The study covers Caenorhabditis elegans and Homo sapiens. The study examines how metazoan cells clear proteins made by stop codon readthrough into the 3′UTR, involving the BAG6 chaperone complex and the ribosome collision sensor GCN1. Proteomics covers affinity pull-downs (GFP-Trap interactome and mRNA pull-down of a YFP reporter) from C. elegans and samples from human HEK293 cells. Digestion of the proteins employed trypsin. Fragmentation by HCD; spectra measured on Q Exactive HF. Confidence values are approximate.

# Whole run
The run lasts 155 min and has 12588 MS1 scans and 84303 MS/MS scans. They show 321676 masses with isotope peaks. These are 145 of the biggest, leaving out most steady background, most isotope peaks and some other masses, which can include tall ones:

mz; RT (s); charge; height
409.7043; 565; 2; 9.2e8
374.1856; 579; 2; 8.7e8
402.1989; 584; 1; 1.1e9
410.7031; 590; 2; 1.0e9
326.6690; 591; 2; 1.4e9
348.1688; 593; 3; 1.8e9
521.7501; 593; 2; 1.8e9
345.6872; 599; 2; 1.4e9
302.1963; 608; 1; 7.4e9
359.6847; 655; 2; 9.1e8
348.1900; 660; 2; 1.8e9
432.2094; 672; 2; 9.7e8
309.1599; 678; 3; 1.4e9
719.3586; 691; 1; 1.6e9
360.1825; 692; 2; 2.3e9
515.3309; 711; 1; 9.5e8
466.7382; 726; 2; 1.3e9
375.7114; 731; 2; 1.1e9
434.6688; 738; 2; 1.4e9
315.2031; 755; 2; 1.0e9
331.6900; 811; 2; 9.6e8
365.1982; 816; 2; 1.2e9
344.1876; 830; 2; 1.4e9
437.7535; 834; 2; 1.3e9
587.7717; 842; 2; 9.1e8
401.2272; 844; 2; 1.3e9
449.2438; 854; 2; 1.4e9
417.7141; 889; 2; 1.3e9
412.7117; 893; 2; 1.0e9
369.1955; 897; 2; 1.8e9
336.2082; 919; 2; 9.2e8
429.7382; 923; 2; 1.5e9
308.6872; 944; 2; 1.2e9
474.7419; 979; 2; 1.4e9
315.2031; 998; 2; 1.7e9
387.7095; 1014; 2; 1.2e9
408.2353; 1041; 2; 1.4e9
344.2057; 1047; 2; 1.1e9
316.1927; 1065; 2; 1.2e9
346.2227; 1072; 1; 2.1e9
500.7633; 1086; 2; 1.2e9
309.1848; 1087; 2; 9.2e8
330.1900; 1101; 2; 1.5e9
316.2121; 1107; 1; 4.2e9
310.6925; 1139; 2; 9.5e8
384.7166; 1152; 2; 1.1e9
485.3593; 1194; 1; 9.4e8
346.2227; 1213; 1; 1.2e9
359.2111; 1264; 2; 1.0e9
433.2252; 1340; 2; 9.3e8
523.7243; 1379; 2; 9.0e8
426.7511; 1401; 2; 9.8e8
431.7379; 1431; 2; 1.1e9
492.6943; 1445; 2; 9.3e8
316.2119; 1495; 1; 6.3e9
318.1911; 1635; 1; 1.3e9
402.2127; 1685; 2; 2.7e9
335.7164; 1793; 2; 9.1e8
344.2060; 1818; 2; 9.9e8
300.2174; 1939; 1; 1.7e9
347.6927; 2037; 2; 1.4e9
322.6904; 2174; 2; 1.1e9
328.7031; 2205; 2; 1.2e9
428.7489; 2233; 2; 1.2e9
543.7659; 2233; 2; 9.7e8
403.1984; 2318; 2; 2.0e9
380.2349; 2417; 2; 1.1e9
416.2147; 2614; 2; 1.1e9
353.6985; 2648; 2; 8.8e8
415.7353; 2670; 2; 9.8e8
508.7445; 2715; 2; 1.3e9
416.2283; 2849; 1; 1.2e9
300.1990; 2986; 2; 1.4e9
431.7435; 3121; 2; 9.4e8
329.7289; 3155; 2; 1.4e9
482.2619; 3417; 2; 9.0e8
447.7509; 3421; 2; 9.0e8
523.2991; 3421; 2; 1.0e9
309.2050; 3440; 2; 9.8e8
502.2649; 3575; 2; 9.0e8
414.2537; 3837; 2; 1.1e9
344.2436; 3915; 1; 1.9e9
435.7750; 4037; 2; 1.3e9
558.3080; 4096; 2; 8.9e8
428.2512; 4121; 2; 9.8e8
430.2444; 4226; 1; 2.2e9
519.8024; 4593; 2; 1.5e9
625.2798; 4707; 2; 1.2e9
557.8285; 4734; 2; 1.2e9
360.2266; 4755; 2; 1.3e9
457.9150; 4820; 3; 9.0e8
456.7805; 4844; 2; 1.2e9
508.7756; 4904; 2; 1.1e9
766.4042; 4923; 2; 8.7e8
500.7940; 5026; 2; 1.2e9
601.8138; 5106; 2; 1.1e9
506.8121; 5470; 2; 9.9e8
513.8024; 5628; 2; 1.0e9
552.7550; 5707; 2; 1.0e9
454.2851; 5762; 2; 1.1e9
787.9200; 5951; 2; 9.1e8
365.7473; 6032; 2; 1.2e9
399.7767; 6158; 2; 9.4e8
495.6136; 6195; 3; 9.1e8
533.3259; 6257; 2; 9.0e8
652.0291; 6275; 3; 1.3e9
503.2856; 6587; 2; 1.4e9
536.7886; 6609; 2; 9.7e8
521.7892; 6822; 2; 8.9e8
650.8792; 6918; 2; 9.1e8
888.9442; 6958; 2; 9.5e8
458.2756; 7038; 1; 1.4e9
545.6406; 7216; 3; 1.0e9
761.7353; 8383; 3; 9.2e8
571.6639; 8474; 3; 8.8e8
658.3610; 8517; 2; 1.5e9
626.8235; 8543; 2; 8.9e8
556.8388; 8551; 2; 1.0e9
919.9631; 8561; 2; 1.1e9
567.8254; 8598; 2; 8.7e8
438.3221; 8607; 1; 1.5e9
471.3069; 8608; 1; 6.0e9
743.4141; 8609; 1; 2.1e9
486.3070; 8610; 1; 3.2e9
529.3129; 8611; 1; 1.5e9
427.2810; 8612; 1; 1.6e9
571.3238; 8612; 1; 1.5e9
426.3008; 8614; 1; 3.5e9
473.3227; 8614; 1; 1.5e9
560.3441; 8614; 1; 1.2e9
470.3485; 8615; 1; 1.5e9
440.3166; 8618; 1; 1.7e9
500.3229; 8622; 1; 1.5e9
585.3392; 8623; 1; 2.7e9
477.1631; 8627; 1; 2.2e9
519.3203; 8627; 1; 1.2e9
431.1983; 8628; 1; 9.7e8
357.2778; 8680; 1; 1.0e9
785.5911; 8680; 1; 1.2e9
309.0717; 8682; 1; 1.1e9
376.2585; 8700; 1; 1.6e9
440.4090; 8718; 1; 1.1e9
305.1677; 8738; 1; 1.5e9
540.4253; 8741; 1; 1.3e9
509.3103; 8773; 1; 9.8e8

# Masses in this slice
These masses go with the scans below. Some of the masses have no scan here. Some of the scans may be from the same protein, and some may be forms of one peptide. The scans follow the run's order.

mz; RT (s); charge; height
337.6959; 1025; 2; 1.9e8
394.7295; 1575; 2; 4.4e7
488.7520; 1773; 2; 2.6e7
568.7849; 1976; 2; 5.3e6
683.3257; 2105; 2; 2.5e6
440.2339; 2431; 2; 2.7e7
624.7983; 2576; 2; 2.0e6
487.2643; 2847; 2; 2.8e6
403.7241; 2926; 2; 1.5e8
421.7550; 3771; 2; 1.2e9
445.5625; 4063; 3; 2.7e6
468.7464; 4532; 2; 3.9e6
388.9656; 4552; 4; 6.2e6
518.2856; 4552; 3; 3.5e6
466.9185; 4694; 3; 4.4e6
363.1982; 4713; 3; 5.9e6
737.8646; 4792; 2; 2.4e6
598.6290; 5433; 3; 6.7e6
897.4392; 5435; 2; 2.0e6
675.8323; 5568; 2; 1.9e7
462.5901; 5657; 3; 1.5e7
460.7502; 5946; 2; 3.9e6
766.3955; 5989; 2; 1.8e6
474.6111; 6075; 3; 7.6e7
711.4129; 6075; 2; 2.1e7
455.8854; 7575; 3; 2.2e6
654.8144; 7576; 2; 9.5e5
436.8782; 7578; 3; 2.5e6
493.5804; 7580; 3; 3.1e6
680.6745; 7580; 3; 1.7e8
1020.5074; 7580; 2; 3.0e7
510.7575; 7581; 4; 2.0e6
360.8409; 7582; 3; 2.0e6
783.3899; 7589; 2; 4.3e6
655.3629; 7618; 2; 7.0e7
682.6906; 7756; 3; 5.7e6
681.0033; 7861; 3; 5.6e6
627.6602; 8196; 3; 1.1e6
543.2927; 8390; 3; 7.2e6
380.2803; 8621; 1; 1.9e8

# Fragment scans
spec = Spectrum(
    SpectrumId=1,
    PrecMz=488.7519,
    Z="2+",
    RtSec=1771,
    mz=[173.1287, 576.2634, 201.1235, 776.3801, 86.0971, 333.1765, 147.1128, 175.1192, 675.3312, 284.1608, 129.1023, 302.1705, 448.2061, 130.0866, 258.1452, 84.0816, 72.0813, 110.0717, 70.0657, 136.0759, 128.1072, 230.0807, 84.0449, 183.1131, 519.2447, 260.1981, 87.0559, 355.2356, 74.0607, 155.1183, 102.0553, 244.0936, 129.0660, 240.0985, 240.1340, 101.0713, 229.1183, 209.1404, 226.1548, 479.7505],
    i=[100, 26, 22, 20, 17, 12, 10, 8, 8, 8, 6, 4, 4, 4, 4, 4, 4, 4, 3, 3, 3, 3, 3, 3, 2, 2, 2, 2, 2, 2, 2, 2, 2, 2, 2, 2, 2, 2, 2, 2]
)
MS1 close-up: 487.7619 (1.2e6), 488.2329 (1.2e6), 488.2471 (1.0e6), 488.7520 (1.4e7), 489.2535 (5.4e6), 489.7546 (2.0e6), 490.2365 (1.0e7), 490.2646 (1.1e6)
Rank 1: SITVGADGEK, probability 99%
From: Small ribosomal subunit protein eS1 (rps-3A, P48154)
Marked peaks: 72.0813 Imm-V, 74.0607 Imm-T, 84.0449 Imm-E-18, 84.0816 Imm-K-17, 86.0971 Imm-L/I, 101.0713 internal GA-28, 102.0553 Imm-E, 129.0660 internal GA, 129.1023 y1-18, 130.0866 y1-17, 147.1128 y1, 173.1287 a2, 183.1131 b2-18, 201.1235 b2, 244.0936 internal GAD, 258.1452 y2-18, 284.1608 b3-18, 302.1705 b3, 333.1765 y3, 448.2061 y4, 479.7505 prec-18(2+), 519.2447 y5, 576.2634 y6, 675.3312 y7, 776.3801 y8

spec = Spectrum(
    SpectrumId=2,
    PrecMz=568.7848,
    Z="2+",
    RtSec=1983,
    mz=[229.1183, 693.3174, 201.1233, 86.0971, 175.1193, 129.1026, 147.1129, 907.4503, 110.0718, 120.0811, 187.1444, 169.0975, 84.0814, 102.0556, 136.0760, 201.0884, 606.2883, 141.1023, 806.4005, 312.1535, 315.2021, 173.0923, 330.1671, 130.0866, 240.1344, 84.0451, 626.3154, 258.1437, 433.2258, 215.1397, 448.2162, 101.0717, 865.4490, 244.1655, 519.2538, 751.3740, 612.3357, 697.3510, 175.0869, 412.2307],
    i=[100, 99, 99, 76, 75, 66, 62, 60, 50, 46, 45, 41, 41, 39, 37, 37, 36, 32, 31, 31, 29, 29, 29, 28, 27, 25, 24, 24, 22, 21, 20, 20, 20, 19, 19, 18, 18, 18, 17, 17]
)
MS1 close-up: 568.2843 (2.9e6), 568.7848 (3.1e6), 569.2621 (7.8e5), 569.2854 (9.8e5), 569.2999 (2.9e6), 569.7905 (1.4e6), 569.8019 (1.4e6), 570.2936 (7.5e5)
Rank 1: VETLSSASADR as its M+1 isotope, probability 99%
From: Serine/threonine-protein kinase/endoribonuclease ire-1 (ire-1, Q09499)
Marked peaks: 84.0451 Imm-E-18, 86.0971 Imm-L/I, 102.0556 Imm-E, 175.1193 y1, 187.1444 internal TL-28, 201.1233 a2, 215.1397 internal TL, 229.1183 b2, 312.1535 b3-18, 330.1671 b3, 448.2162 y4, 519.2538 y5, 606.2883 y6, 693.3174 y7, 806.4005 y8, 907.4503 y9

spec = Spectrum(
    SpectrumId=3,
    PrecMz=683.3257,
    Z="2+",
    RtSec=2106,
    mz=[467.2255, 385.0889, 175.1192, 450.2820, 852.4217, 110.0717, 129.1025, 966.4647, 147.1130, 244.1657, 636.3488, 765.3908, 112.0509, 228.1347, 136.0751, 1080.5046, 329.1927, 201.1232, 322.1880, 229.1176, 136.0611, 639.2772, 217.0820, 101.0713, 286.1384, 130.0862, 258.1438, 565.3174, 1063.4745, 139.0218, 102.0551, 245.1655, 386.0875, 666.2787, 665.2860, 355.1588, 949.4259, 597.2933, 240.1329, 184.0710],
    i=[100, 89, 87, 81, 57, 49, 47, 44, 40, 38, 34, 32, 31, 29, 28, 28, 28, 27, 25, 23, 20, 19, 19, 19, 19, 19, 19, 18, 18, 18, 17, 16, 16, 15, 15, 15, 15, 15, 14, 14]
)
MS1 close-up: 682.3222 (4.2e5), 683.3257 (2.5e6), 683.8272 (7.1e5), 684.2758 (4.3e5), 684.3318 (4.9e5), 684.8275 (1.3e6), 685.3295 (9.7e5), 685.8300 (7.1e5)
Rank 1: GDLNNSEADFRK, probability 99%
From: Small ribosomal subunit protein eS1 (rps-3A, P48154)
Marked peaks: 102.0551 Imm-E, 129.1025 y1-18, 130.0862 y1-17, 147.1130 y1, 258.1438 a3, 286.1384 b3, 450.2820 y3, 565.3174 y4, 597.2933 y10(2+), 636.3488 y5, 765.3908 y6, 852.4217 y7, 949.4259 y8-17, 966.4647 y8, 1063.4745 y9-17, 1080.5046 y9

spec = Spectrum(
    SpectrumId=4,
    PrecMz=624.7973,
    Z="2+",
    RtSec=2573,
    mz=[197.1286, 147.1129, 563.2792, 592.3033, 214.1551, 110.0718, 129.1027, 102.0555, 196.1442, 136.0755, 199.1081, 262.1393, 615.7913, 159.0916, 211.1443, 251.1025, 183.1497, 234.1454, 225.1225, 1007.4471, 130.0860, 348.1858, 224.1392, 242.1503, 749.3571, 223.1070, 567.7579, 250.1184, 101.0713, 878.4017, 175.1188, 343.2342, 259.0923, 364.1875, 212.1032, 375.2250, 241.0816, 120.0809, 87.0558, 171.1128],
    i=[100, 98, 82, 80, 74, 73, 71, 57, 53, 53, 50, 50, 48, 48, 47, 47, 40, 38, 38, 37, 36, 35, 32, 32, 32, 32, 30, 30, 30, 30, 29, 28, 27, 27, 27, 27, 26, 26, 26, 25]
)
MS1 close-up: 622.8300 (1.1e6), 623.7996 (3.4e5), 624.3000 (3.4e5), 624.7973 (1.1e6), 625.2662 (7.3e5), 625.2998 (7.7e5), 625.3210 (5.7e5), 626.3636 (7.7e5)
Rank 1: QLEEWSQNSK, probability 99%
From: NADAR domain-containing protein (CELE_T24A6.7, O61936)
Marked peaks: 87.0558 Imm-N, 101.0713 a1, 102.0555 Imm-E, 129.1027 y1-18, 130.0860 y1-17, 147.1129 y1, 159.0916 Imm-W, 214.1551 a2, 224.1392 b2-18, 225.1225 b2-17, 234.1454 y2, 242.1503 b2, 348.1858 y3, 563.2792 y5, 615.7913 prec-18(2+), 749.3571 y6, 878.4017 y7, 1007.4471 y8

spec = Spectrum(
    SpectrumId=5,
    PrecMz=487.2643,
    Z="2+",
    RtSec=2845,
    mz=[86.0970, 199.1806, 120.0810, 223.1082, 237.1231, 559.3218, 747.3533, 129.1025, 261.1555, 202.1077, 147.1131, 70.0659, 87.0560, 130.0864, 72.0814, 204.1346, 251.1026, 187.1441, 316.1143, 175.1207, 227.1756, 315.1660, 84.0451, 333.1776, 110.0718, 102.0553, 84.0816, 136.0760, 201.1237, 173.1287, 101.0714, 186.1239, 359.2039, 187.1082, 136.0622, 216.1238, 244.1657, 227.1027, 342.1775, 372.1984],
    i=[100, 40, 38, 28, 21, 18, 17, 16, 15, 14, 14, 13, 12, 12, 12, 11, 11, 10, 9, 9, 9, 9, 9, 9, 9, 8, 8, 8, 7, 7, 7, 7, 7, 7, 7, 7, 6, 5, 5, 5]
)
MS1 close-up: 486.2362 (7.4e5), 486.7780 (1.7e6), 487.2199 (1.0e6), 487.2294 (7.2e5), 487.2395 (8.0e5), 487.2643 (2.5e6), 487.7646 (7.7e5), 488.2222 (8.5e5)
Rank 1: LIAEDVQ[Deamidated]GK, probability 98%
From: Small ribosomal subunit protein eS1 (rps-3A, P48154)
Marked peaks: 72.0814 Imm-V, 84.0451 Imm-E-18, 84.0816 Imm-K-17, 86.0970 Imm-L/I, 102.0553 Imm-E, 129.1025 y1-18, 130.0864 y1-17, 147.1131 y1, 186.1239 y2-18, 187.1082 y2-17, 199.1806 a2, 204.1346 y2, 227.1756 b2, 315.1660 y3-18, 316.1143 internal AED, 333.1776 y3, 747.3533 y7

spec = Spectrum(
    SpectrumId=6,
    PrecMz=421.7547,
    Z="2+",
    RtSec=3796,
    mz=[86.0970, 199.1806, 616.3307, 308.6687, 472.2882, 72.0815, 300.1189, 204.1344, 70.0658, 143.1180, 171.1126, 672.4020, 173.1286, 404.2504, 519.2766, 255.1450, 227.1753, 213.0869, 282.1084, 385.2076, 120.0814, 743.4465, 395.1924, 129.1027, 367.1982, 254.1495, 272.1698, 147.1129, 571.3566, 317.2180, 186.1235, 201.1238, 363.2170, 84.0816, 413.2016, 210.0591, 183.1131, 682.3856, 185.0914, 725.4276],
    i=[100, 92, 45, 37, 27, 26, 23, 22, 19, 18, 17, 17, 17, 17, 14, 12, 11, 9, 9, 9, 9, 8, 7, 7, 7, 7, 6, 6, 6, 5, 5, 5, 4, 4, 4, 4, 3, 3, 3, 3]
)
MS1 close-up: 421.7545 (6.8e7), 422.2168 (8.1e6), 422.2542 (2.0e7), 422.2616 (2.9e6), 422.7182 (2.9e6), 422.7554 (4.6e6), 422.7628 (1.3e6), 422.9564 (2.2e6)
Rank 1: LIPDSIGK, probability 99%
From: Small ribosomal subunit protein eS1 (rps-3A, P48154) (or a close relative)
Marked peaks: 70.0658 Imm-P, 84.0816 Imm-K-17, 86.0970 Imm-L/I, 129.1027 y1-18, 143.1180 internal IG-28, 147.1129 y1, 171.1126 internal IG, 173.1286 internal SI-28, 183.1131 internal SI-18, 185.0914 internal PD-28, 186.1235 y2-18, 199.1806 a2, 201.1238 internal SI, 204.1344 y2, 213.0869 internal PD, 227.1753 b2, 282.1084 internal PDS-18, 300.1189 internal PDS, 308.6687 y6(2+), 317.2180 y3, 404.2504 y4, 413.2016 internal IPDS, 519.2766 y5, 616.3307 y6

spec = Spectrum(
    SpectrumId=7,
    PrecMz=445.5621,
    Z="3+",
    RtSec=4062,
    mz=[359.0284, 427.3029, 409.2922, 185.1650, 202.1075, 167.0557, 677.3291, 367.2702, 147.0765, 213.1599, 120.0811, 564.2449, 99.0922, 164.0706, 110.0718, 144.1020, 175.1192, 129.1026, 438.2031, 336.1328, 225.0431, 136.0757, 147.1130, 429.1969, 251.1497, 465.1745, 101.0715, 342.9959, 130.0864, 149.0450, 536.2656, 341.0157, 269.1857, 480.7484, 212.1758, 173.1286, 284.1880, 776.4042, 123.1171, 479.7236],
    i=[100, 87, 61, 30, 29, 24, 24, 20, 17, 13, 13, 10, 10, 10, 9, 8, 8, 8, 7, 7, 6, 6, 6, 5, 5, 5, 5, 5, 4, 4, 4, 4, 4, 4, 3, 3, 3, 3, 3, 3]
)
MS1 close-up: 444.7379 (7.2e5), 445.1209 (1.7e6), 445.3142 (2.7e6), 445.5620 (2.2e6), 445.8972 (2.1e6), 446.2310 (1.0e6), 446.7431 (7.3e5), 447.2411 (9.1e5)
Rank 1: LHDLHGDSITVGA, probability 55%
From: Small ribosomal subunit protein eS1 (rps-3A, P48154), if the peptide is right
Marked peaks: 110.0718 Imm-H, 147.0765 y2, 251.1497 b2, 429.1969 b8-18(2+), 438.2031 b8(2+), 536.2656 b10-18(2+)

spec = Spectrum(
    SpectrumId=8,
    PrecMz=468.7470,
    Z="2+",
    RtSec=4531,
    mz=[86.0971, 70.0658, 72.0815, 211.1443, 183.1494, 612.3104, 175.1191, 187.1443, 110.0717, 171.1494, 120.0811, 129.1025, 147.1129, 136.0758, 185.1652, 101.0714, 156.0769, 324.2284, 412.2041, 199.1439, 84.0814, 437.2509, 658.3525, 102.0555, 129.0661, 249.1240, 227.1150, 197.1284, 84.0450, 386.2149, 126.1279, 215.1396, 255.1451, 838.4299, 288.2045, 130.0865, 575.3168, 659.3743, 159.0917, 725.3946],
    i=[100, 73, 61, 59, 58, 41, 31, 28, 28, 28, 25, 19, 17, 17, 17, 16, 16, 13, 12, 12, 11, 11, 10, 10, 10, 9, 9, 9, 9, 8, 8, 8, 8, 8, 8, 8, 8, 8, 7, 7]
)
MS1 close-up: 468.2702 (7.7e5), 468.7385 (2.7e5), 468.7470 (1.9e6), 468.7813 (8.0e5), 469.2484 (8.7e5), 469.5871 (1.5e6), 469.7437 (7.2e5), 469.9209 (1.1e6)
Rank 1: LPFEVM[Oxidation]GK, probability 60%
From: Serine/threonine-protein kinase/endoribonuclease ire-1 (ire-1, Q09499), if the peptide is right
Marked peaks: 70.0658 Imm-P, 72.0815 Imm-V, 84.0450 Imm-E-18, 84.0814 Imm-K-17, 86.0971 Imm-L/I, 102.0555 Imm-E, 120.0811 Imm-F, 129.1025 y1-18, 130.0865 y1-17, 147.1129 y1, 183.1494 a2, 211.1443 b2, 412.2041 y7(2+)

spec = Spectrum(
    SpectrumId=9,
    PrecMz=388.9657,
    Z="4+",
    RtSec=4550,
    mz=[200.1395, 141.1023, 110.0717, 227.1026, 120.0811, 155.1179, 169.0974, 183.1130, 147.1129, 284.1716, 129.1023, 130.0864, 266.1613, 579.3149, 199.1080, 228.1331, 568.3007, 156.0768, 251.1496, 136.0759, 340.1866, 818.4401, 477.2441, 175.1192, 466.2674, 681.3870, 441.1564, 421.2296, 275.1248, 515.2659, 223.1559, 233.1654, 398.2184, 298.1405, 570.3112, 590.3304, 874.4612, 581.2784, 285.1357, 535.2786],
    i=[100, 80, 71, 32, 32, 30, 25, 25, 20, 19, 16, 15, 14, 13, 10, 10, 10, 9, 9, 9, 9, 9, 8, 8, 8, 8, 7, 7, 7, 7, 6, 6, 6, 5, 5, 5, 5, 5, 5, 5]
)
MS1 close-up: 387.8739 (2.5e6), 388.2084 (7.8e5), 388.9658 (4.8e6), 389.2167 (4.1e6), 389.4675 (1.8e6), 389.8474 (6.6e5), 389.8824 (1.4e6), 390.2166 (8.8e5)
Rank 1: NIPAPEIHIFHHK, probability 99%
From: D-aspartate oxidase 3 (ddo-3, O01739)
Marked peaks: 110.0717 Imm-H, 120.0811 Imm-F, 129.1023 y1-18, 130.0864 y1-17, 141.1023 internal PA-28, 147.1129 y1, 169.0974 internal PA, 199.1080 internal PE-28, 200.1395 a2, 223.1559 internal IH-28, 227.1026 internal PE, 228.1331 b2, 251.1496 internal IH, 266.1613 y2-18, 275.1248 internal HH, 284.1716 y2, 285.1357 internal FH, 298.1405 internal APE, 340.1866 internal PEI, 398.2184 internal HIF, 421.2296 y3, 466.2674 y7(2+), 477.2441 internal PEIH, 535.2786 internal HIFH, 568.3007 y4, 570.3112 y9-18(2+), 579.3149 y9(2+), 590.3304 internal PEIHI, 681.3870 y5, 818.4401 y6

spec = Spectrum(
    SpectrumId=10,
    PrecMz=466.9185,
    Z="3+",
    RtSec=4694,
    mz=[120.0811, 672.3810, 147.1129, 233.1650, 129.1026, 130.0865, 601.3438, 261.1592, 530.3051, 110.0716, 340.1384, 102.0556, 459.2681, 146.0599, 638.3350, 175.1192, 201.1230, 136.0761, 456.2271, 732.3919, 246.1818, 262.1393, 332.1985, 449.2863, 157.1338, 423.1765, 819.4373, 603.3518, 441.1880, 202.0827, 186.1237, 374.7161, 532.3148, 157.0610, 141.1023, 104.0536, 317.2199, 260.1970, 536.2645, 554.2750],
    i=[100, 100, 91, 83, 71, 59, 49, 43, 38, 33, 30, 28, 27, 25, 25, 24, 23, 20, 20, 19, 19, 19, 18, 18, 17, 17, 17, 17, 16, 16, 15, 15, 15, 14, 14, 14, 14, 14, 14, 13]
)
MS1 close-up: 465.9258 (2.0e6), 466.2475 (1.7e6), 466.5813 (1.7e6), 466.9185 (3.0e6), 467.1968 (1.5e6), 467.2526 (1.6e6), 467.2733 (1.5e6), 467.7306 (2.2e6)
Rank 1: W[Oxidation]HTLIEANTAVK, probability 65% / WH[Oxidation]TLIEANTAVK, probability 10%
Too few site-determining ions to place the modification firmly.
From: Small ribosomal subunit protein eS1 (rps-3A, P48154), if the peptide is right
Marked peaks under the best match: 102.0556 Imm-E, 110.0716 Imm-H, 129.1026 y1-18, 130.0865 y1-17, 147.1129 y1, 201.1230 y4-17(2+), 246.1818 y2, 317.2199 y3, 340.1384 b2, 423.1765 b3-18, 441.1880 b3, 530.3051 y10(2+), 532.3148 y5, 536.2645 b4-18, 554.2750 b4, 603.3518 y6, 732.3919 y7

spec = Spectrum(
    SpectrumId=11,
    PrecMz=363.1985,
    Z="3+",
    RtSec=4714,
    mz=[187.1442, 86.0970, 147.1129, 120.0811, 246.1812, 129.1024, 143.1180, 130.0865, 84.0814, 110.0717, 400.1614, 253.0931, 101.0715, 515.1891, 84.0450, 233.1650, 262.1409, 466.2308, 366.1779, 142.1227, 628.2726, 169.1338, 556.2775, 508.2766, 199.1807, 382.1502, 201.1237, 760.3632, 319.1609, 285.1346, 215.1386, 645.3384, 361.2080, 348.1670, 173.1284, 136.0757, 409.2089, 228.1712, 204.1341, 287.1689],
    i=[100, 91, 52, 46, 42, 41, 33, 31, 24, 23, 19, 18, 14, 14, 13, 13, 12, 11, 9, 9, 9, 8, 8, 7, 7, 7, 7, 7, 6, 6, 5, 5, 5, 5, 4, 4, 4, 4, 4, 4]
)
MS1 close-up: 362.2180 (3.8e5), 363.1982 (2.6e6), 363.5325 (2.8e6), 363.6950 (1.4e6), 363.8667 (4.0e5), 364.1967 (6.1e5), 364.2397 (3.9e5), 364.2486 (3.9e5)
Rank 1: TIIDHFDVK, probability 99%
From: GCS light chain (gclm-1, A9CZN9)
Marked peaks: 84.0814 Imm-K-17, 86.0970 Imm-L/I, 110.0717 Imm-H, 120.0811 Imm-F, 129.1024 y1-18, 130.0865 y1-17, 147.1129 y1, 187.1442 a2, 215.1386 b2, 228.1712 y2-18, 246.1812 y2, 253.0931 internal DH, 285.1346 internal HF, 361.2080 y3, 366.1779 internal IDH, 400.1614 internal DHF, 508.2766 y4, 515.1891 internal DHFD, 645.3384 y5, 760.3632 y6

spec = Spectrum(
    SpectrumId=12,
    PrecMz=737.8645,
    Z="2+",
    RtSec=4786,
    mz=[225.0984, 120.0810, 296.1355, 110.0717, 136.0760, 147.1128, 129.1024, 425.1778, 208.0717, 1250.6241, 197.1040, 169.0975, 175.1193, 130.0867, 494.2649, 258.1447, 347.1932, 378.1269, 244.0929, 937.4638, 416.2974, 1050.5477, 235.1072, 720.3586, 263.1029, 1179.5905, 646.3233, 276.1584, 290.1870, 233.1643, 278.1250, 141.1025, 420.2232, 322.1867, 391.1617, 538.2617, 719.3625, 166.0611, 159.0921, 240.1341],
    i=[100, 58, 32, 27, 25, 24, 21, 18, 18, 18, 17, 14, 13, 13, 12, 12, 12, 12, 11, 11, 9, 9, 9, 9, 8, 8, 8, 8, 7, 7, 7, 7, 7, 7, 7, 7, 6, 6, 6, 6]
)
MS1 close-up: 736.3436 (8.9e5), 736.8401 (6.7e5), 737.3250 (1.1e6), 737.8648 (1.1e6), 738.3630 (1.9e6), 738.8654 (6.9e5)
Rank 1: SHAELSINEFAEK, probability 99%
From: DUF38 domain-containing protein (CELE_F10A3.17, A7LPJ5)
Marked peaks: 110.0717 Imm-H, 120.0810 Imm-F, 129.1024 y1-18, 130.0867 y1-17, 147.1128 y1, 197.1040 a2, 225.0984 b2, 244.0929 internal NE, 258.1447 y2-18, 276.1584 y2, 278.1250 b3-18, 296.1355 b3, 347.1932 y3, 391.1617 internal NEF, 425.1778 b4, 494.2649 y4, 538.2617 b5, 937.4638 y8, 1050.5477 y9, 1179.5905 y10, 1250.6241 y11

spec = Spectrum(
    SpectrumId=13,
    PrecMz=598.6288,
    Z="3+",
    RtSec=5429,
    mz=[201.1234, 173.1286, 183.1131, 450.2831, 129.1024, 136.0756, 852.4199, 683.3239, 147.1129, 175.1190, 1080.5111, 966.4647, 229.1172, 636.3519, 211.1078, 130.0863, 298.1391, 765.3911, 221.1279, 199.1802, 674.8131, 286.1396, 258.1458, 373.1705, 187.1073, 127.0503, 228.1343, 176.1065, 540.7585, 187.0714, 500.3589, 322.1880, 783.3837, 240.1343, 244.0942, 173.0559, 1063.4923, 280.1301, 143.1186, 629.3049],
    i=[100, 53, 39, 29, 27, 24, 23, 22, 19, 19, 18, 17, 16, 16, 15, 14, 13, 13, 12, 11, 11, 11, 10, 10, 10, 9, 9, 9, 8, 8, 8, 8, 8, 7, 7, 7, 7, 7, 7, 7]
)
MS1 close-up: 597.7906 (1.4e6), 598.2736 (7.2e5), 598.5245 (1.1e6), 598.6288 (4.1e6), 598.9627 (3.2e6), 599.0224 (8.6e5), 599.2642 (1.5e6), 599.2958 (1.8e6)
Against scan 3, this peptide measures about 428.23 Da heavier. Shared peaks include scan 3's y1, y3, y5, y6, y7, y8 and y9.
Rank 1: EVSLGDLNNSEADFRK, probability 99%
From: Small ribosomal subunit protein eS1 (rps-3A, P48154)
Marked peaks: 129.1024 y1-18, 130.0863 y1-17, 147.1129 y1, 173.0559 internal GD, 187.0714 internal AD, 187.1073 internal VS, 201.1234 a2, 211.1078 b2-18, 228.1343 internal LN, 229.1172 b2, 240.1343 internal SLG-18, 258.1458 internal SLG, 286.1396 internal LGD, 298.1391 b3-18, 373.1705 internal SLGD, 450.2831 y3, 540.7585 y9(2+), 636.3519 y5, 674.8131 y12-17(2+), 683.3239 y12(2+), 765.3911 y6, 783.3837 y14(2+), 852.4199 y7, 966.4647 y8, 1080.5111 y9

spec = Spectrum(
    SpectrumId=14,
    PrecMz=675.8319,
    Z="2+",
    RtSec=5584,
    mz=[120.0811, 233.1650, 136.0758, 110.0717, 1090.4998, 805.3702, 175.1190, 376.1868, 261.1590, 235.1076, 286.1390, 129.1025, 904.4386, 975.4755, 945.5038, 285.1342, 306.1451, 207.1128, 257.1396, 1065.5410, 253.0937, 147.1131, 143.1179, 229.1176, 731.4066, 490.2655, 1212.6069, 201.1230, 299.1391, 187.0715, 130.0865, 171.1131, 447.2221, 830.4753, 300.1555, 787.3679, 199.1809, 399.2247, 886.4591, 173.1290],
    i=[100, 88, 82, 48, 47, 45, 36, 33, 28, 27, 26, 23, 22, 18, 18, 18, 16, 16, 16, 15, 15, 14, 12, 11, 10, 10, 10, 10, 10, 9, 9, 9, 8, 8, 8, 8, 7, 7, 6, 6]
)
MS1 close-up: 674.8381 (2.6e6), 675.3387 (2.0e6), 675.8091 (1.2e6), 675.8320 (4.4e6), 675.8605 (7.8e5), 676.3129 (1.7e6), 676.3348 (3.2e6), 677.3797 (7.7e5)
Rank 1: FLDAVEGEVSER, probability 99%
From: Saposin B-type domain-containing protein (spp-27, A0A2C9C3X7)
Marked peaks: 120.0811 Imm-F, 143.1179 internal AV-28, 171.1131 internal AV, 175.1190 y1, 187.0715 internal DA, 201.1230 internal LD-28, 229.1176 internal LD, 233.1650 a2, 261.1590 b2, 286.1390 internal DAV, 300.1555 internal LDA, 376.1868 b3, 399.2247 internal LDAV, 447.2221 b4, 490.2655 y4, 805.3702 y7, 904.4386 y8, 975.4755 y9, 1090.4998 y10
Likely also present: YAAVDVEVTVQR/2 at m/z 675.36, with 235.1076 b2, 306.1451 b3, 731.4066 y6, 830.4753 y7, 945.5038 y8

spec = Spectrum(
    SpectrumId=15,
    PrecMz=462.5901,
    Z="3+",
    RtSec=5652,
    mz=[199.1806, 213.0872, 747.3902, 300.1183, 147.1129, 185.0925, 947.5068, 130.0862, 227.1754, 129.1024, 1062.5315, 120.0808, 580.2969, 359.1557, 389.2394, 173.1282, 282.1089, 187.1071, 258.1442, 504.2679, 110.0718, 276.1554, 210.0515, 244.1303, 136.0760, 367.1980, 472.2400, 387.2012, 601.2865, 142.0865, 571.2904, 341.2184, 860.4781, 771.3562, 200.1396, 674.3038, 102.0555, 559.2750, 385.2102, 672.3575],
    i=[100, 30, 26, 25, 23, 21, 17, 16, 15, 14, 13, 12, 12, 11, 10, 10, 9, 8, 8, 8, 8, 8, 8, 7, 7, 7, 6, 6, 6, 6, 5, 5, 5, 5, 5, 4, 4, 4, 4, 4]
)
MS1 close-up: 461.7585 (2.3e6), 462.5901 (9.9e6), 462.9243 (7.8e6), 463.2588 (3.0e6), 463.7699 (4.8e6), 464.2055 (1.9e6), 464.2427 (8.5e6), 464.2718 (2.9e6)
Against scan 6, the neutral mass is about 543.25 Da heavier. The peaks in common include that scan's b2 and y1. Moved by the same mass, divided by the ion's charge: scan 6's y2 to 747.3902 (y6 here), y3 to 860.4781 (y7 here), y4 to 947.5068 (y8 here), y5 to 1062.5315 (y9 here), y6(2+) to 580.2969 (y10(2+) here).
Rank 1: LIPDSIGK[Carboxymethyl]DIEK, probability 75%
From: Small ribosomal subunit protein eS1 (rps-3A, P48154) (or a close relative), if the peptide is right
Marked peaks: 102.0555 Imm-E, 129.1024 y1-18, 130.0862 y1-17, 147.1129 y1, 185.0925 internal PD-28, 199.1806 a2, 213.0872 internal PD, 227.1754 b2, 244.1303 internal GK[Carboxymethyl], 258.1442 y2-18, 276.1554 y2, 282.1089 internal PDS-18, 300.1183 internal PDS, 359.1557 internal GK[Carboxymethyl]D, 387.2012 y10(3+), 389.2394 y3, 472.2400 internal IGK[Carboxymethyl]D, 504.2679 y4, 571.2904 y10-18(2+), 580.2969 y10(2+), 672.3575 y5-18, 747.3902 y6, 860.4781 y7, 947.5068 y8, 1062.5315 y9

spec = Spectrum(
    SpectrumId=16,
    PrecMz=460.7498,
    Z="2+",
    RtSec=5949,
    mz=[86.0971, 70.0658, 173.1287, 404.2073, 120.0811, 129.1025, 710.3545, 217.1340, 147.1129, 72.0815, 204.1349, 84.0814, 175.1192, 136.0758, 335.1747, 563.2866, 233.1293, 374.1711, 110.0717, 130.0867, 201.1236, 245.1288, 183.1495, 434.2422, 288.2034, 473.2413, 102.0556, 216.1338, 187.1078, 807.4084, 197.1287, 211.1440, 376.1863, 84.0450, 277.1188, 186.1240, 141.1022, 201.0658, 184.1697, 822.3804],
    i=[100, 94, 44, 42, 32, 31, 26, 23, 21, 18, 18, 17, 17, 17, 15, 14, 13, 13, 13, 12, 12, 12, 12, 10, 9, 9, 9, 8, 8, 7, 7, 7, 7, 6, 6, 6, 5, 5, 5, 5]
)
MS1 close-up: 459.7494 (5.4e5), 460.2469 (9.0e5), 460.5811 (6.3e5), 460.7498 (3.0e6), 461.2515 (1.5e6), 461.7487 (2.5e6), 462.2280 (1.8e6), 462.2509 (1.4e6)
Rank 1: LPFEVMGK, probability 99%
From: Serine/threonine-protein kinase/endoribonuclease ire-1 (ire-1, Q09499)
Marked peaks: 70.0658 Imm-P, 72.0815 Imm-V, 84.0450 Imm-E-18, 84.0814 Imm-K-17, 86.0971 Imm-L/I, 102.0556 Imm-E, 120.0811 Imm-F, 129.1025 y1-18, 130.0867 y1-17, 147.1129 y1, 183.1495 a2, 186.1240 y2-18, 187.1078 y2-17, 204.1349 y2, 211.1440 b2, 217.1340 internal PF-28, 245.1288 internal PF, 277.1188 internal FE, 335.1747 y3, 374.1711 internal PFE, 376.1863 internal FEV, 404.2073 y7(2+), 434.2422 y4, 473.2413 internal PFEV, 563.2866 y5, 710.3545 y6, 807.4084 y7

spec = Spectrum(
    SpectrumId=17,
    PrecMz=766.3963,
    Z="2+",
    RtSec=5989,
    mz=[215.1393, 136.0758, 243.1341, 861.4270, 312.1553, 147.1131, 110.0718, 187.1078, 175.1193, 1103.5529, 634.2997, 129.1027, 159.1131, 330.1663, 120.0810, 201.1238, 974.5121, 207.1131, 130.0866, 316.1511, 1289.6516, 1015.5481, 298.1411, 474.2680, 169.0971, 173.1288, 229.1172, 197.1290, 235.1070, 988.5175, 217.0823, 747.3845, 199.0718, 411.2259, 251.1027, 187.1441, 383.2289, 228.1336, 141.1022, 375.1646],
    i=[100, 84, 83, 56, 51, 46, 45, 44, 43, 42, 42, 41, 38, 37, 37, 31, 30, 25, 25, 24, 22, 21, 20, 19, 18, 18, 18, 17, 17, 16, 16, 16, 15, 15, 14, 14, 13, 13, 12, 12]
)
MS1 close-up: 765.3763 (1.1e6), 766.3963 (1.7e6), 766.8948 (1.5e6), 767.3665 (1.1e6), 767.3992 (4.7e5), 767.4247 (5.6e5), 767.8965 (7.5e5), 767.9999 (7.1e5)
Rank 1: LESVEINIC[Carbamidomethyl]NNVK, probability 99%
From: DUF38 domain-containing protein (CELE_F10A3.17, A7LPJ5)
Marked peaks: 129.1027 y1-18, 130.0866 y1-17, 147.1131 y1, 159.1131 internal SV-28, 169.0971 internal SV-18, 187.1078 internal SV, 199.0718 internal ES-18, 201.1238 internal VE-28, 215.1393 a2, 217.0823 internal ES, 228.1336 internal IN, 229.1172 internal VE, 243.1341 b2, 298.1411 internal ESV-18, 312.1553 b3-18, 316.1511 internal ESV, 330.1663 b3, 411.2259 b4-18, 474.2680 y4, 634.2997 y5, 747.3845 y6, 861.4270 y7, 974.5121 y8, 1103.5529 y9, 1289.6516 y11

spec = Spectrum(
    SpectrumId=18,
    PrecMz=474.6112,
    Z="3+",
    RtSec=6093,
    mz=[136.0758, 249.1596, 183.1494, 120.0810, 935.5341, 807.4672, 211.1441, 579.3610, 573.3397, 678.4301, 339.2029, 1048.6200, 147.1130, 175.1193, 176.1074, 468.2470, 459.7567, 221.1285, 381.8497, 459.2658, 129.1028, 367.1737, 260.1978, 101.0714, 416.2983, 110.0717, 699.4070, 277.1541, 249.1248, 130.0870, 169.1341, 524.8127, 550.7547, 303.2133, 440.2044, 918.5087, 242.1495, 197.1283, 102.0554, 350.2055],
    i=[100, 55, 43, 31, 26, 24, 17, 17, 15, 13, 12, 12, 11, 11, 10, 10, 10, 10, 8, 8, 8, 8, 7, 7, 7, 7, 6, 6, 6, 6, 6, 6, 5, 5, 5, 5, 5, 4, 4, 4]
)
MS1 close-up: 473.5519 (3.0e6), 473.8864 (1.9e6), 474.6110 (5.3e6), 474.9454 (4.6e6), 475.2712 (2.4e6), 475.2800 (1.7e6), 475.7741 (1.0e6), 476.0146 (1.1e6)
Rank 1: LYPLQEVYIRK, probability 99%
From: Small ribosomal subunit protein eS1 (rps-3A, P48154)
Marked peaks: 101.0714 Imm-Q, 102.0554 Imm-E, 129.1028 y1-18, 130.0870 y1-17, 136.0758 Imm-Y, 147.1130 y1, 183.1494 internal PL-28, 211.1441 internal PL, 242.1495 internal LQ, 249.1596 a2, 277.1541 b2, 303.2133 y2, 339.2029 internal PLQ, 416.2983 y3, 459.2658 y7-18(2+), 459.7567 y7-17(2+), 468.2470 internal PLQE, 524.8127 y8(2+), 573.3397 y9(2+), 579.3610 y4, 678.4301 y5, 807.4672 y6, 918.5087 y7-17, 935.5341 y7, 1048.6200 y8

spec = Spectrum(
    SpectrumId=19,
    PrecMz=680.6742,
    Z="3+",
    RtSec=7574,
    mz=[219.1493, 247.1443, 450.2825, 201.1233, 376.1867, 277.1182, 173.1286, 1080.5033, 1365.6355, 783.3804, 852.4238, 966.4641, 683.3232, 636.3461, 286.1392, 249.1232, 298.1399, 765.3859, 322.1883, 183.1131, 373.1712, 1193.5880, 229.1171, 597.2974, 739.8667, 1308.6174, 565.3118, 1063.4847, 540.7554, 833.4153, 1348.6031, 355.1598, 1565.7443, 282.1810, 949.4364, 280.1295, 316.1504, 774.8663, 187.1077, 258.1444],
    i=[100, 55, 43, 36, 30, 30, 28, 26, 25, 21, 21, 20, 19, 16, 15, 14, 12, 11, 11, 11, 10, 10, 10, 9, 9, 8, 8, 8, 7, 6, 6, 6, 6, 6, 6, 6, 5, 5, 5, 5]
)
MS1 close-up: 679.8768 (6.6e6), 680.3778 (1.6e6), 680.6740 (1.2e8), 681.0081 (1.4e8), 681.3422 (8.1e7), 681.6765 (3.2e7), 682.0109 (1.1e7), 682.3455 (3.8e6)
Relative to scan 13, the neutral mass is about 246.14 Da heavier. The peaks in common include scan 13's y5, y6, y7, y8, y9, y9(2+), y12(2+) and y14(2+).
Rank 1: VFEVSLGDLNNSEADFRK, probability 99%
From: Small ribosomal subunit protein eS1 (rps-3A, P48154)
Marked peaks: 173.1286 internal SL-28, 183.1131 internal SL-18, 187.1077 internal VS, 201.1233 internal SL, 219.1493 a2, 229.1171 internal EV, 247.1443 b2, 249.1232 internal FE-28, 258.1444 internal SLG, 277.1182 internal FE, 286.1392 internal LGD, 298.1399 internal EVS-18, 316.1504 internal EVS, 373.1712 internal SLGD, 376.1867 b3, 450.2825 y3, 540.7554 y9(2+), 565.3118 y4, 597.2974 y10(2+), 636.3461 y5, 683.3232 y12(2+), 739.8667 y13(2+), 765.3859 y6, 774.8663 y14-17(2+), 783.3804 y14(2+), 852.4238 y7, 949.4364 y8-17, 966.4641 y8, 1063.4847 y9-17, 1080.5033 y9, 1193.5880 y10, 1308.6174 y11, 1348.6031 y12-17, 1365.6355 y12, 1565.7443 y14

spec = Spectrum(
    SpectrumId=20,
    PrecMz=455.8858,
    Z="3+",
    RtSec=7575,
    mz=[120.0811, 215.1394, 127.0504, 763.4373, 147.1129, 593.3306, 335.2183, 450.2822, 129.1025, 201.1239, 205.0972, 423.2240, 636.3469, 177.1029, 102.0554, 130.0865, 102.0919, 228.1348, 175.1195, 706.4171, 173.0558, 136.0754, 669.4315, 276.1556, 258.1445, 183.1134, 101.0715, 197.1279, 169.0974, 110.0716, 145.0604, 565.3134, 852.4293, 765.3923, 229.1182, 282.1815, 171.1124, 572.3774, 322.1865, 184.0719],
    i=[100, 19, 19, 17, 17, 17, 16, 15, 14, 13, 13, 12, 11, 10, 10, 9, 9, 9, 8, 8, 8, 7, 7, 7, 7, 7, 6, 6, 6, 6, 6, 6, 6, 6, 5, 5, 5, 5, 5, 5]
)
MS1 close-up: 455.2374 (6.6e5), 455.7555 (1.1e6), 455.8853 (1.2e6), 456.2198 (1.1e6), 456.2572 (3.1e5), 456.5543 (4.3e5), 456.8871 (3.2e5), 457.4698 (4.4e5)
Same neutral mass as scan 3, at another charge, but 91 min later. Recurring here: scan 3's y1, y3, y4, y5, y6 and y7.
Rank 1: GDLNNSEADFRK, probability 99%
From: Small ribosomal subunit protein eS1 (rps-3A, P48154)
Marked peaks: 102.0554 Imm-E, 120.0811 Imm-F, 129.1025 y1-18, 130.0865 y1-17, 145.0604 a2, 147.1129 y1, 173.0558 b2, 201.1239 internal DL-28, 228.1348 internal LN, 229.1182 internal DL, 258.1445 a3, 450.2822 y3, 565.3134 y4, 636.3469 y5, 765.3923 y6, 852.4293 y7

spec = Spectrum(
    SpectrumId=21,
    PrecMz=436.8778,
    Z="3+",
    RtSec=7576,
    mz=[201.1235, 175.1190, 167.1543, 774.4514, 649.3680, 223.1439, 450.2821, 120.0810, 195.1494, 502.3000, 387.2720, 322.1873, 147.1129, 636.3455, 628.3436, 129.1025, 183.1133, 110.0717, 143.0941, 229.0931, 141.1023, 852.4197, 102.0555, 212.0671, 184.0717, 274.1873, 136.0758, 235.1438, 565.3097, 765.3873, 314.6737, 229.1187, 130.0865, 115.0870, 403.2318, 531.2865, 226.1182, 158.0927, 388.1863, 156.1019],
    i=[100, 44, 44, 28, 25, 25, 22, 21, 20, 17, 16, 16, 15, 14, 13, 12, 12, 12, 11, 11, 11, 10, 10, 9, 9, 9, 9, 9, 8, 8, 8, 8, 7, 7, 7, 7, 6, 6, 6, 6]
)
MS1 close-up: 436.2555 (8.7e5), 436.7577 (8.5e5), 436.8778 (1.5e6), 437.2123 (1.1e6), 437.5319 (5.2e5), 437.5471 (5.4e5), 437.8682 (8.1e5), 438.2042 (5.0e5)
Against scan 20, the neutral mass is about 57.02 Da lighter. Recurring here: that scan's y1, y3, y4, y5, y6 and y7.
Rank 1: DLNNSEADFRK, probability 99%
From: Small ribosomal subunit protein eS1 (rps-3A, P48154)
Marked peaks: 102.0555 Imm-E, 120.0810 Imm-F, 129.1025 y1-18, 130.0865 y1-17, 147.1129 y1, 201.1235 a2, 229.1187 b2, 450.2821 y3, 565.3097 y4, 636.3455 y5, 765.3873 y6, 852.4197 y7

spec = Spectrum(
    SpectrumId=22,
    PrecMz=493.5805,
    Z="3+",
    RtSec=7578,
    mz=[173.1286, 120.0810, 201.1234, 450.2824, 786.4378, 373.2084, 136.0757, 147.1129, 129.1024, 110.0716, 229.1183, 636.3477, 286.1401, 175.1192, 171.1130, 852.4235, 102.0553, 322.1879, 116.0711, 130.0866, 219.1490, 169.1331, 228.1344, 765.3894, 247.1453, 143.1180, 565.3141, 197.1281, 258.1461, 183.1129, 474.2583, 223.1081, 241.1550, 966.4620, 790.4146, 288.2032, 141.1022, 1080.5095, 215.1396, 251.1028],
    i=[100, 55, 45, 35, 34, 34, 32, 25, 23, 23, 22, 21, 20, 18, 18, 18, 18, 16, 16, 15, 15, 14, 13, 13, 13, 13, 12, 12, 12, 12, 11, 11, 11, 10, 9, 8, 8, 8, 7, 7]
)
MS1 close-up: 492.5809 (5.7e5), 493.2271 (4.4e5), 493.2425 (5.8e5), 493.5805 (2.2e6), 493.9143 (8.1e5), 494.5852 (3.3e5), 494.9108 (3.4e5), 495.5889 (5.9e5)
Relative to scan 3, the neutral mass is about 113.08 Da heavier. Shared peaks include scan 3's y1, y3, y4, y5, y6, y7, y8 and y9.
Rank 1: LGDLNNSEADFRK, probability 99%
From: Small ribosomal subunit protein eS1 (rps-3A, P48154)
Marked peaks: 102.0553 Imm-E, 120.0810 Imm-F, 129.1024 y1-18, 130.0866 y1-17, 143.1180 a2, 147.1129 y1, 171.1130 b2, 258.1461 a3, 286.1401 b3, 450.2824 y3, 565.3141 y4, 636.3477 y5, 765.3894 y6, 852.4235 y7, 966.4620 y8, 1080.5095 y9

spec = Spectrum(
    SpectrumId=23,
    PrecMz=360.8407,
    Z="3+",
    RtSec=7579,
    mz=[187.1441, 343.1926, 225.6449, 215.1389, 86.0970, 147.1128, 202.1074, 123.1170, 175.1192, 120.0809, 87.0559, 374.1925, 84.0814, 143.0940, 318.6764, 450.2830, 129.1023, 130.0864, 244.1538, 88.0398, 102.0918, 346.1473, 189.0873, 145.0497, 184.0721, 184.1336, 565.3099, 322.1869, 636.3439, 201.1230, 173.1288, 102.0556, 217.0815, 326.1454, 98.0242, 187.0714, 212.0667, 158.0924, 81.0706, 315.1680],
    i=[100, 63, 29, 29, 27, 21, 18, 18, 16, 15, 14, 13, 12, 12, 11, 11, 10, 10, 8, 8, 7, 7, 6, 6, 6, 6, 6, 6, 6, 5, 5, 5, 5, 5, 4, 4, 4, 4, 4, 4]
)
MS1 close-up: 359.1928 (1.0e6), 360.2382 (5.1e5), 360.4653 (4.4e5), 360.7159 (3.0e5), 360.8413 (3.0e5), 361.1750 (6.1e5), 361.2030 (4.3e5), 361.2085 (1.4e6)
Compared with scan 21, this peptide measures about 228.11 Da lighter. The peaks in common include that scan's y1, y3, y4 and y5.
Rank 1: NNSEADFRK, probability 98%
From: Small ribosomal subunit protein eS1 (rps-3A, P48154)
Marked peaks: 84.0814 Imm-K-17, 87.0559 a1, 88.0398 Imm-D, 102.0556 Imm-E, 120.0809 Imm-F, 129.1023 y1-18, 130.0864 y1-17, 147.1128 y1, 212.0667 b2-17, 225.6449 y3(2+), 318.6764 y5(2+), 374.1925 y6-18(2+), 450.2830 y3, 565.3099 y4, 636.3439 y5

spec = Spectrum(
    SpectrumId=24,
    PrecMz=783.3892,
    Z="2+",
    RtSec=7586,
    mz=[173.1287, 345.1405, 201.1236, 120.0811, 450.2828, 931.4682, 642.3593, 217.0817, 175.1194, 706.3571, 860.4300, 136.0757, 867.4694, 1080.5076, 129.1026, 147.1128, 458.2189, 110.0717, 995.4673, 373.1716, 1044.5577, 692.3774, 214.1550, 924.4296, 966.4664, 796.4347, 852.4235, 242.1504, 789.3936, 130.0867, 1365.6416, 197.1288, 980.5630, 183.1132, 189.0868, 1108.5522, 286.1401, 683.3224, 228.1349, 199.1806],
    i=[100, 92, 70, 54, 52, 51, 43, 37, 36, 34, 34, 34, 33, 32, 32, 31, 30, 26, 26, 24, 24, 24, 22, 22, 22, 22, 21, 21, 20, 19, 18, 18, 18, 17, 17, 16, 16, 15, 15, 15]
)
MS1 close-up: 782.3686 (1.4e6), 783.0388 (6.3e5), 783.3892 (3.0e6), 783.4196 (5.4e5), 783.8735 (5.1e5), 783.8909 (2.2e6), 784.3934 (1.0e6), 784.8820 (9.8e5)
Against scan 22, this peptide measures about 87.04 Da heavier. Recurring here: scan 22's y1, y3, y7, y8 and y9.
Rank 1: SLGDLNNSEADFRK, probability 90%
From: Small ribosomal subunit protein eS1 (rps-3A, P48154)
Marked peaks: 120.0811 Imm-F, 129.1026 y1-18, 130.0867 y1-17, 147.1128 y1, 173.1287 a2, 183.1132 b2-18, 201.1236 b2, 286.1401 internal LGD, 373.1716 b4, 450.2828 y3, 683.3224 y12(2+), 852.4235 y7, 966.4664 y8, 1080.5076 y9, 1365.6416 y12

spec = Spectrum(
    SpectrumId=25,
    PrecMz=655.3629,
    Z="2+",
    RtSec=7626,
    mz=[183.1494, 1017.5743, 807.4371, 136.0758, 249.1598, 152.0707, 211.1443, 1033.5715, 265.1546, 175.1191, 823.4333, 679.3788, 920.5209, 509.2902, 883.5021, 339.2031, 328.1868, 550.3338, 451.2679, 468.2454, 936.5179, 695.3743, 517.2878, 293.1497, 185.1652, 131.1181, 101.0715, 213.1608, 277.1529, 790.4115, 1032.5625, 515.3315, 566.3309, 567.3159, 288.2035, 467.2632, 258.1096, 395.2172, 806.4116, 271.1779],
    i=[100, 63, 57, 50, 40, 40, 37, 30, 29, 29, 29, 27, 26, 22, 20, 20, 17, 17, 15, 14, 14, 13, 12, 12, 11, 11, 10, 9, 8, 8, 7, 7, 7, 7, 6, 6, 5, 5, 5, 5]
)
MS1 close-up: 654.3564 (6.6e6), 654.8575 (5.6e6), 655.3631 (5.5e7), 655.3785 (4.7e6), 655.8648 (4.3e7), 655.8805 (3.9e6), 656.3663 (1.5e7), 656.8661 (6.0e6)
Rank 1: LYP[Oxidation]LQEVYIR, probability 55%
From: Small ribosomal subunit protein eS1 (rps-3A, P48154), if the peptide is right
Marked peaks: 101.0715 Imm-Q, 136.0758 Imm-Y, 175.1191 y1, 249.1598 a2, 271.1779 y2-17, 277.1529 b2, 288.2035 y2, 395.2172 y6-18(2+), 451.2679 y3, 517.2878 y8(2+), 550.3338 y4, 679.3788 y5, 790.4115 y6-17, 807.4371 y6, 920.5209 y7, 1033.5715 y8

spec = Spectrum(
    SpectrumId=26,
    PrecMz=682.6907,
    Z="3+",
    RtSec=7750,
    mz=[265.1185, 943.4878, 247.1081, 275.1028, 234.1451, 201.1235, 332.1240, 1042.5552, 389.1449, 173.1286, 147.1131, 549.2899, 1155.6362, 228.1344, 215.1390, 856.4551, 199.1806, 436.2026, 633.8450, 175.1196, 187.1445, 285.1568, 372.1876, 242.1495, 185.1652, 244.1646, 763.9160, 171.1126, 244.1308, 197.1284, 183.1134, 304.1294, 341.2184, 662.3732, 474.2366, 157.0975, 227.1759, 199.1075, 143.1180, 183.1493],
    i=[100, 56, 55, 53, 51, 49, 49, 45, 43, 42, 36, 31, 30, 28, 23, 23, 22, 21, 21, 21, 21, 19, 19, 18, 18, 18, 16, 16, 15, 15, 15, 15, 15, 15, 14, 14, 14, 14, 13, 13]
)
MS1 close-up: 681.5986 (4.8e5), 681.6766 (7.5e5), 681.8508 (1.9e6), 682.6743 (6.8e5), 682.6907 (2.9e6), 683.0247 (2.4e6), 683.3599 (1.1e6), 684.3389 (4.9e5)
Rank 1: EYGGLSGVQLVSGHILSDSK, probability 99%
From: D-aspartate oxidase 3 (ddo-3, O01739)
Marked peaks: 143.1180 internal GL-28, 147.1131 y1, 157.0975 internal GV, 171.1126 internal GL, 173.1286 internal LS-28, 183.1134 internal LS-18, 199.1806 internal IL-28, 201.1235 internal LS, 227.1759 internal IL, 228.1344 internal VQ, 234.1451 y2, 242.1495 internal QL, 244.1308 internal SGV, 265.1185 a2, 275.1028 b2-18, 285.1568 internal GVQ, 332.1240 b3-18, 341.2184 internal VQL, 372.1876 internal SGVQ, 389.1449 b4-18, 436.2026 y4, 549.2899 y5, 633.8450 y12-17(2+), 662.3732 y6, 763.9160 y15(2+), 856.4551 y8, 943.4878 y9, 1042.5552 y10, 1155.6362 y11

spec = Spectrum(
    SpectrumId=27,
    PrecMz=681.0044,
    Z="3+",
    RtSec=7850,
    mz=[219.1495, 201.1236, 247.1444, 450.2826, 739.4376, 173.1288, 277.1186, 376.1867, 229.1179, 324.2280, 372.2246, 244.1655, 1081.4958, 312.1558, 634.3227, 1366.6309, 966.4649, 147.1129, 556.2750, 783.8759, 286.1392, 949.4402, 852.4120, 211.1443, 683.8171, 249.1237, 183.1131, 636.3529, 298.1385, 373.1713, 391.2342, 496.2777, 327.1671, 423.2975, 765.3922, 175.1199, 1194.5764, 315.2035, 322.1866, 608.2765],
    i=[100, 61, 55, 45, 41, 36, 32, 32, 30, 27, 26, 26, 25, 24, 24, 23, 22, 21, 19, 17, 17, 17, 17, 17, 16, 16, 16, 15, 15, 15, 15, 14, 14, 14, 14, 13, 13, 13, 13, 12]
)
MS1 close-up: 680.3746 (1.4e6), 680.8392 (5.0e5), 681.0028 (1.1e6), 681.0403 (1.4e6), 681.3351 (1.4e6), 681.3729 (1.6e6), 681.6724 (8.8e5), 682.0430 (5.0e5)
Against scan 19, the neutral mass is about 0.99 Da heavier. Shared peaks include that scan's b2, b3, y3, y5, y6 and y8. Moved by the same mass, divided by the ion's charge: scan 19's y9 to 1081.4958, y10 to 1194.5764, y12 to 1366.6309, y12(2+) to 683.8171, y14(2+) to 783.8759.
Rank 1: VFEVSLGDLN[Deamidated]NSEADFRK, probability 98%
From: Small ribosomal subunit protein eS1 (rps-3A, P48154)
Marked peaks: 147.1129 y1, 173.1288 internal SL-28, 183.1131 internal SL-18, 201.1236 internal SL, 219.1495 a2, 229.1179 internal EV, 247.1444 b2, 249.1237 internal FE-28, 277.1186 internal FE, 286.1392 internal LGD, 373.1713 internal SLGD, 376.1867 b3, 450.2826 y3, 636.3529 y5, 683.8171 y12(2+), 765.3922 y6, 783.8759 y14(2+), 949.4402 y8-17, 966.4649 y8, 1081.4958 y9, 1194.5764 y10, 1366.6309 y12

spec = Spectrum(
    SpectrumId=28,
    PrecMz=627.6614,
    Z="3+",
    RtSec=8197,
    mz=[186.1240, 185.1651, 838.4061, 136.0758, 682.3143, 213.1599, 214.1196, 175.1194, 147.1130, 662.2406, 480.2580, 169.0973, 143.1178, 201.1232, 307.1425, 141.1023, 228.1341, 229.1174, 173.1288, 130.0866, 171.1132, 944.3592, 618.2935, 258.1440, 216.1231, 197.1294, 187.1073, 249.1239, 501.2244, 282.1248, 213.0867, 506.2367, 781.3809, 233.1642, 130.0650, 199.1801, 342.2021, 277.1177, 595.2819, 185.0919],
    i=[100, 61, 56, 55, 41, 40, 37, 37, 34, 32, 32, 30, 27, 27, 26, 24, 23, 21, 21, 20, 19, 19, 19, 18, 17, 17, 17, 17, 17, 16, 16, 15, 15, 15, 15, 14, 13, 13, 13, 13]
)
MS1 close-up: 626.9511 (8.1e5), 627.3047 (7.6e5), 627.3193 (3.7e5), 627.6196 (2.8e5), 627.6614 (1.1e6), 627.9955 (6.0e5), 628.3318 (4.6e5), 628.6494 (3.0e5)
Rank 1: LVETSEIASIGVSDFSAR, probability 90%
From: GCS light chain (gclm-1, A9CZN9)
Marked peaks: 175.1194 y1, 185.1651 a2, 213.1599 b2, 258.1440 internal SIG, 342.2021 b3, 480.2580 y4, 595.2819 y5, 682.3143 y6, 781.3809 y7, 838.4061 y8

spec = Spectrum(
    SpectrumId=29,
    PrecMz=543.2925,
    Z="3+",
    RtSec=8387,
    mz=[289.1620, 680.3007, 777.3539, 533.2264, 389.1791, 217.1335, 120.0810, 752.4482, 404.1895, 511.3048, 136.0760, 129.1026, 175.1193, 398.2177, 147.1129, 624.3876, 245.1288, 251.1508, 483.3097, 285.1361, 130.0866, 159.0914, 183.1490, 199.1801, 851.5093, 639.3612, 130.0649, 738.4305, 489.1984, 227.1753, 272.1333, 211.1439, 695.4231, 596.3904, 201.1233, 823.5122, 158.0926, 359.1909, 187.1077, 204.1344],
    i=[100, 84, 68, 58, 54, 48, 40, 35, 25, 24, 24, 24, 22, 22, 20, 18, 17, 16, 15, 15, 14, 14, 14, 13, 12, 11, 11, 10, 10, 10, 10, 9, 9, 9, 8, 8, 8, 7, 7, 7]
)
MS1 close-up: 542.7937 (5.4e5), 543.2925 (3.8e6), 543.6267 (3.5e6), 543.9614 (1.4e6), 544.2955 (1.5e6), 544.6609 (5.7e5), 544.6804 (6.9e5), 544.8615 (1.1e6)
Rank 1: ILFHLAGVPFEDNR, probability 99%
From: glutathione transferase (gst-39, Q9NAB0)
Marked peaks: 120.0810 Imm-F, 158.0926 y1-17, 175.1193 y1, 199.1801 a2, 217.1335 internal PF-28, 227.1753 b2, 245.1288 internal PF, 251.1508 internal HL, 272.1333 y2-17, 285.1361 internal FH, 289.1620 y2, 389.1791 y6(2+), 398.2177 internal LFH, 404.1895 y3, 483.3097 a4, 489.1984 internal PFED, 511.3048 b4, 533.2264 y4, 596.3904 a5, 624.3876 b5, 680.3007 y5, 695.4231 b6, 752.4482 b7, 777.3539 y6, 851.5093 b8

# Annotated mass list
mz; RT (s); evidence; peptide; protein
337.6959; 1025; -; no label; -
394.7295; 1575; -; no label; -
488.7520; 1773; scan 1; SITVGADGEK; rps-3A
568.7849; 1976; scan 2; VETLSSASADR as its M+1 isotope; ire-1
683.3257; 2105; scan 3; GDLNNSEADFRK; rps-3A
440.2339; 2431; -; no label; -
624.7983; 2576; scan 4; QLEEWSQNSK; NADAR domain-containing protein (O61936)
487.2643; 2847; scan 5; LIAEDVQ[Deamidated]GK; rps-3A
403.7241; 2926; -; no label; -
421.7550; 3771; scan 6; LIPDSIGK; rps-3A (or a close relative)
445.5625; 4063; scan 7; LHDLHGDSITVGA (uncertain); rps-3A, if the peptide is right
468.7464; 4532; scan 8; LPFEVM[Oxidation]GK (uncertain); ire-1, if the peptide is right
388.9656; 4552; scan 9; NIPAPEIHIFHHK; ddo-3
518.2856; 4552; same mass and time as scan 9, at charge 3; NIPAPEIHIFHHK; ddo-3
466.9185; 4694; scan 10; W[Oxidation]HTLIEANTAVK (uncertain); rps-3A, if the peptide is right
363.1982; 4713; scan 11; TIIDHFDVK; gclm-1
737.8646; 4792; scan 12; SHAELSINEFAEK; DUF38 domain-containing protein (A7LPJ5)
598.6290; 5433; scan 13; EVSLGDLNNSEADFRK; rps-3A
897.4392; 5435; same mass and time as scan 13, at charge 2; EVSLGDLNNSEADFRK; rps-3A
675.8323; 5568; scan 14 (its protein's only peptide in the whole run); FLDAVEGEVSER; spp-27 (rests on one peptide)
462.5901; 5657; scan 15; LIPDSIGK[Carboxymethyl]DIEK (uncertain); rps-3A (or a close relative), if the peptide is right
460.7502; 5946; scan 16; LPFEVMGK; ire-1
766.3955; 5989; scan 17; LESVEINIC[Carbamidomethyl]NNVK; DUF38 domain-containing protein (A7LPJ5)
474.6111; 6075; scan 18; LYPLQEVYIRK; rps-3A
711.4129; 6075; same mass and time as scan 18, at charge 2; LYPLQEVYIRK; rps-3A
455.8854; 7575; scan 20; GDLNNSEADFRK; rps-3A
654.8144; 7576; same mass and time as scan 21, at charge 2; DLNNSEADFRK; rps-3A
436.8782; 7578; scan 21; DLNNSEADFRK; rps-3A
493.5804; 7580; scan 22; LGDLNNSEADFRK; rps-3A
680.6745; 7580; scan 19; VFEVSLGDLNNSEADFRK; rps-3A
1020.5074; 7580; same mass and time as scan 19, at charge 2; VFEVSLGDLNNSEADFRK; rps-3A
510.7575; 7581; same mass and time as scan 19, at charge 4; VFEVSLGDLNNSEADFRK; rps-3A
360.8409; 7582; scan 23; NNSEADFRK; rps-3A
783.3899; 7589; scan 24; SLGDLNNSEADFRK; rps-3A
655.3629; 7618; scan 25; LYP[Oxidation]LQEVYIR (uncertain); rps-3A, if the peptide is right
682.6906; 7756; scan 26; EYGGLSGVQLVSGHILSDSK; ddo-3
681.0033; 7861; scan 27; VFEVSLGDLN[Deamidated]NSEADFRK; rps-3A
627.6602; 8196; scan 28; LVETSEIASIGVSDFSAR; gclm-1
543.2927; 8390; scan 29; ILFHLAGVPFEDNR; gst-39
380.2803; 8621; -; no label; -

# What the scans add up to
- Scans 1, 3, 5, 6, 13, 18, 19, 20, 21, 22, 23, 24 and 27: 11 peptides of Small ribosomal subunit protein eS1 (rps-3A, P48154). These scans cover residues 64-81, 84-92, 186-193, 202-212 and 233-242 of its 257 residues. 1 of the peptides could also come from a close relative. Scans 7, 10, 15 and 25 may belong here too.
- Scans 2 and 16: 2 peptides of Serine/threonine-protein kinase/endoribonuclease ire-1 (ire-1, Q09499). These scans cover residues 146-156 and 252-259 of its 967 residues. Scan 8 may belong here too.
- Scans 9 and 26: 2 peptides of D-aspartate oxidase 3 (ddo-3, O01739). These scans cover residues 44-56 and 96-115 of its 383 residues.
- Scans 11 and 28: 2 peptides of GCS light chain (gclm-1, A9CZN9). These scans cover residues 166-183 and 187-195 of its 290 residues.
- Scans 12 and 17: 2 peptides of DUF38 domain-containing protein (CELE_F10A3.17, A7LPJ5). These scans cover residues 45-57 and 65-77 of its 255 residues.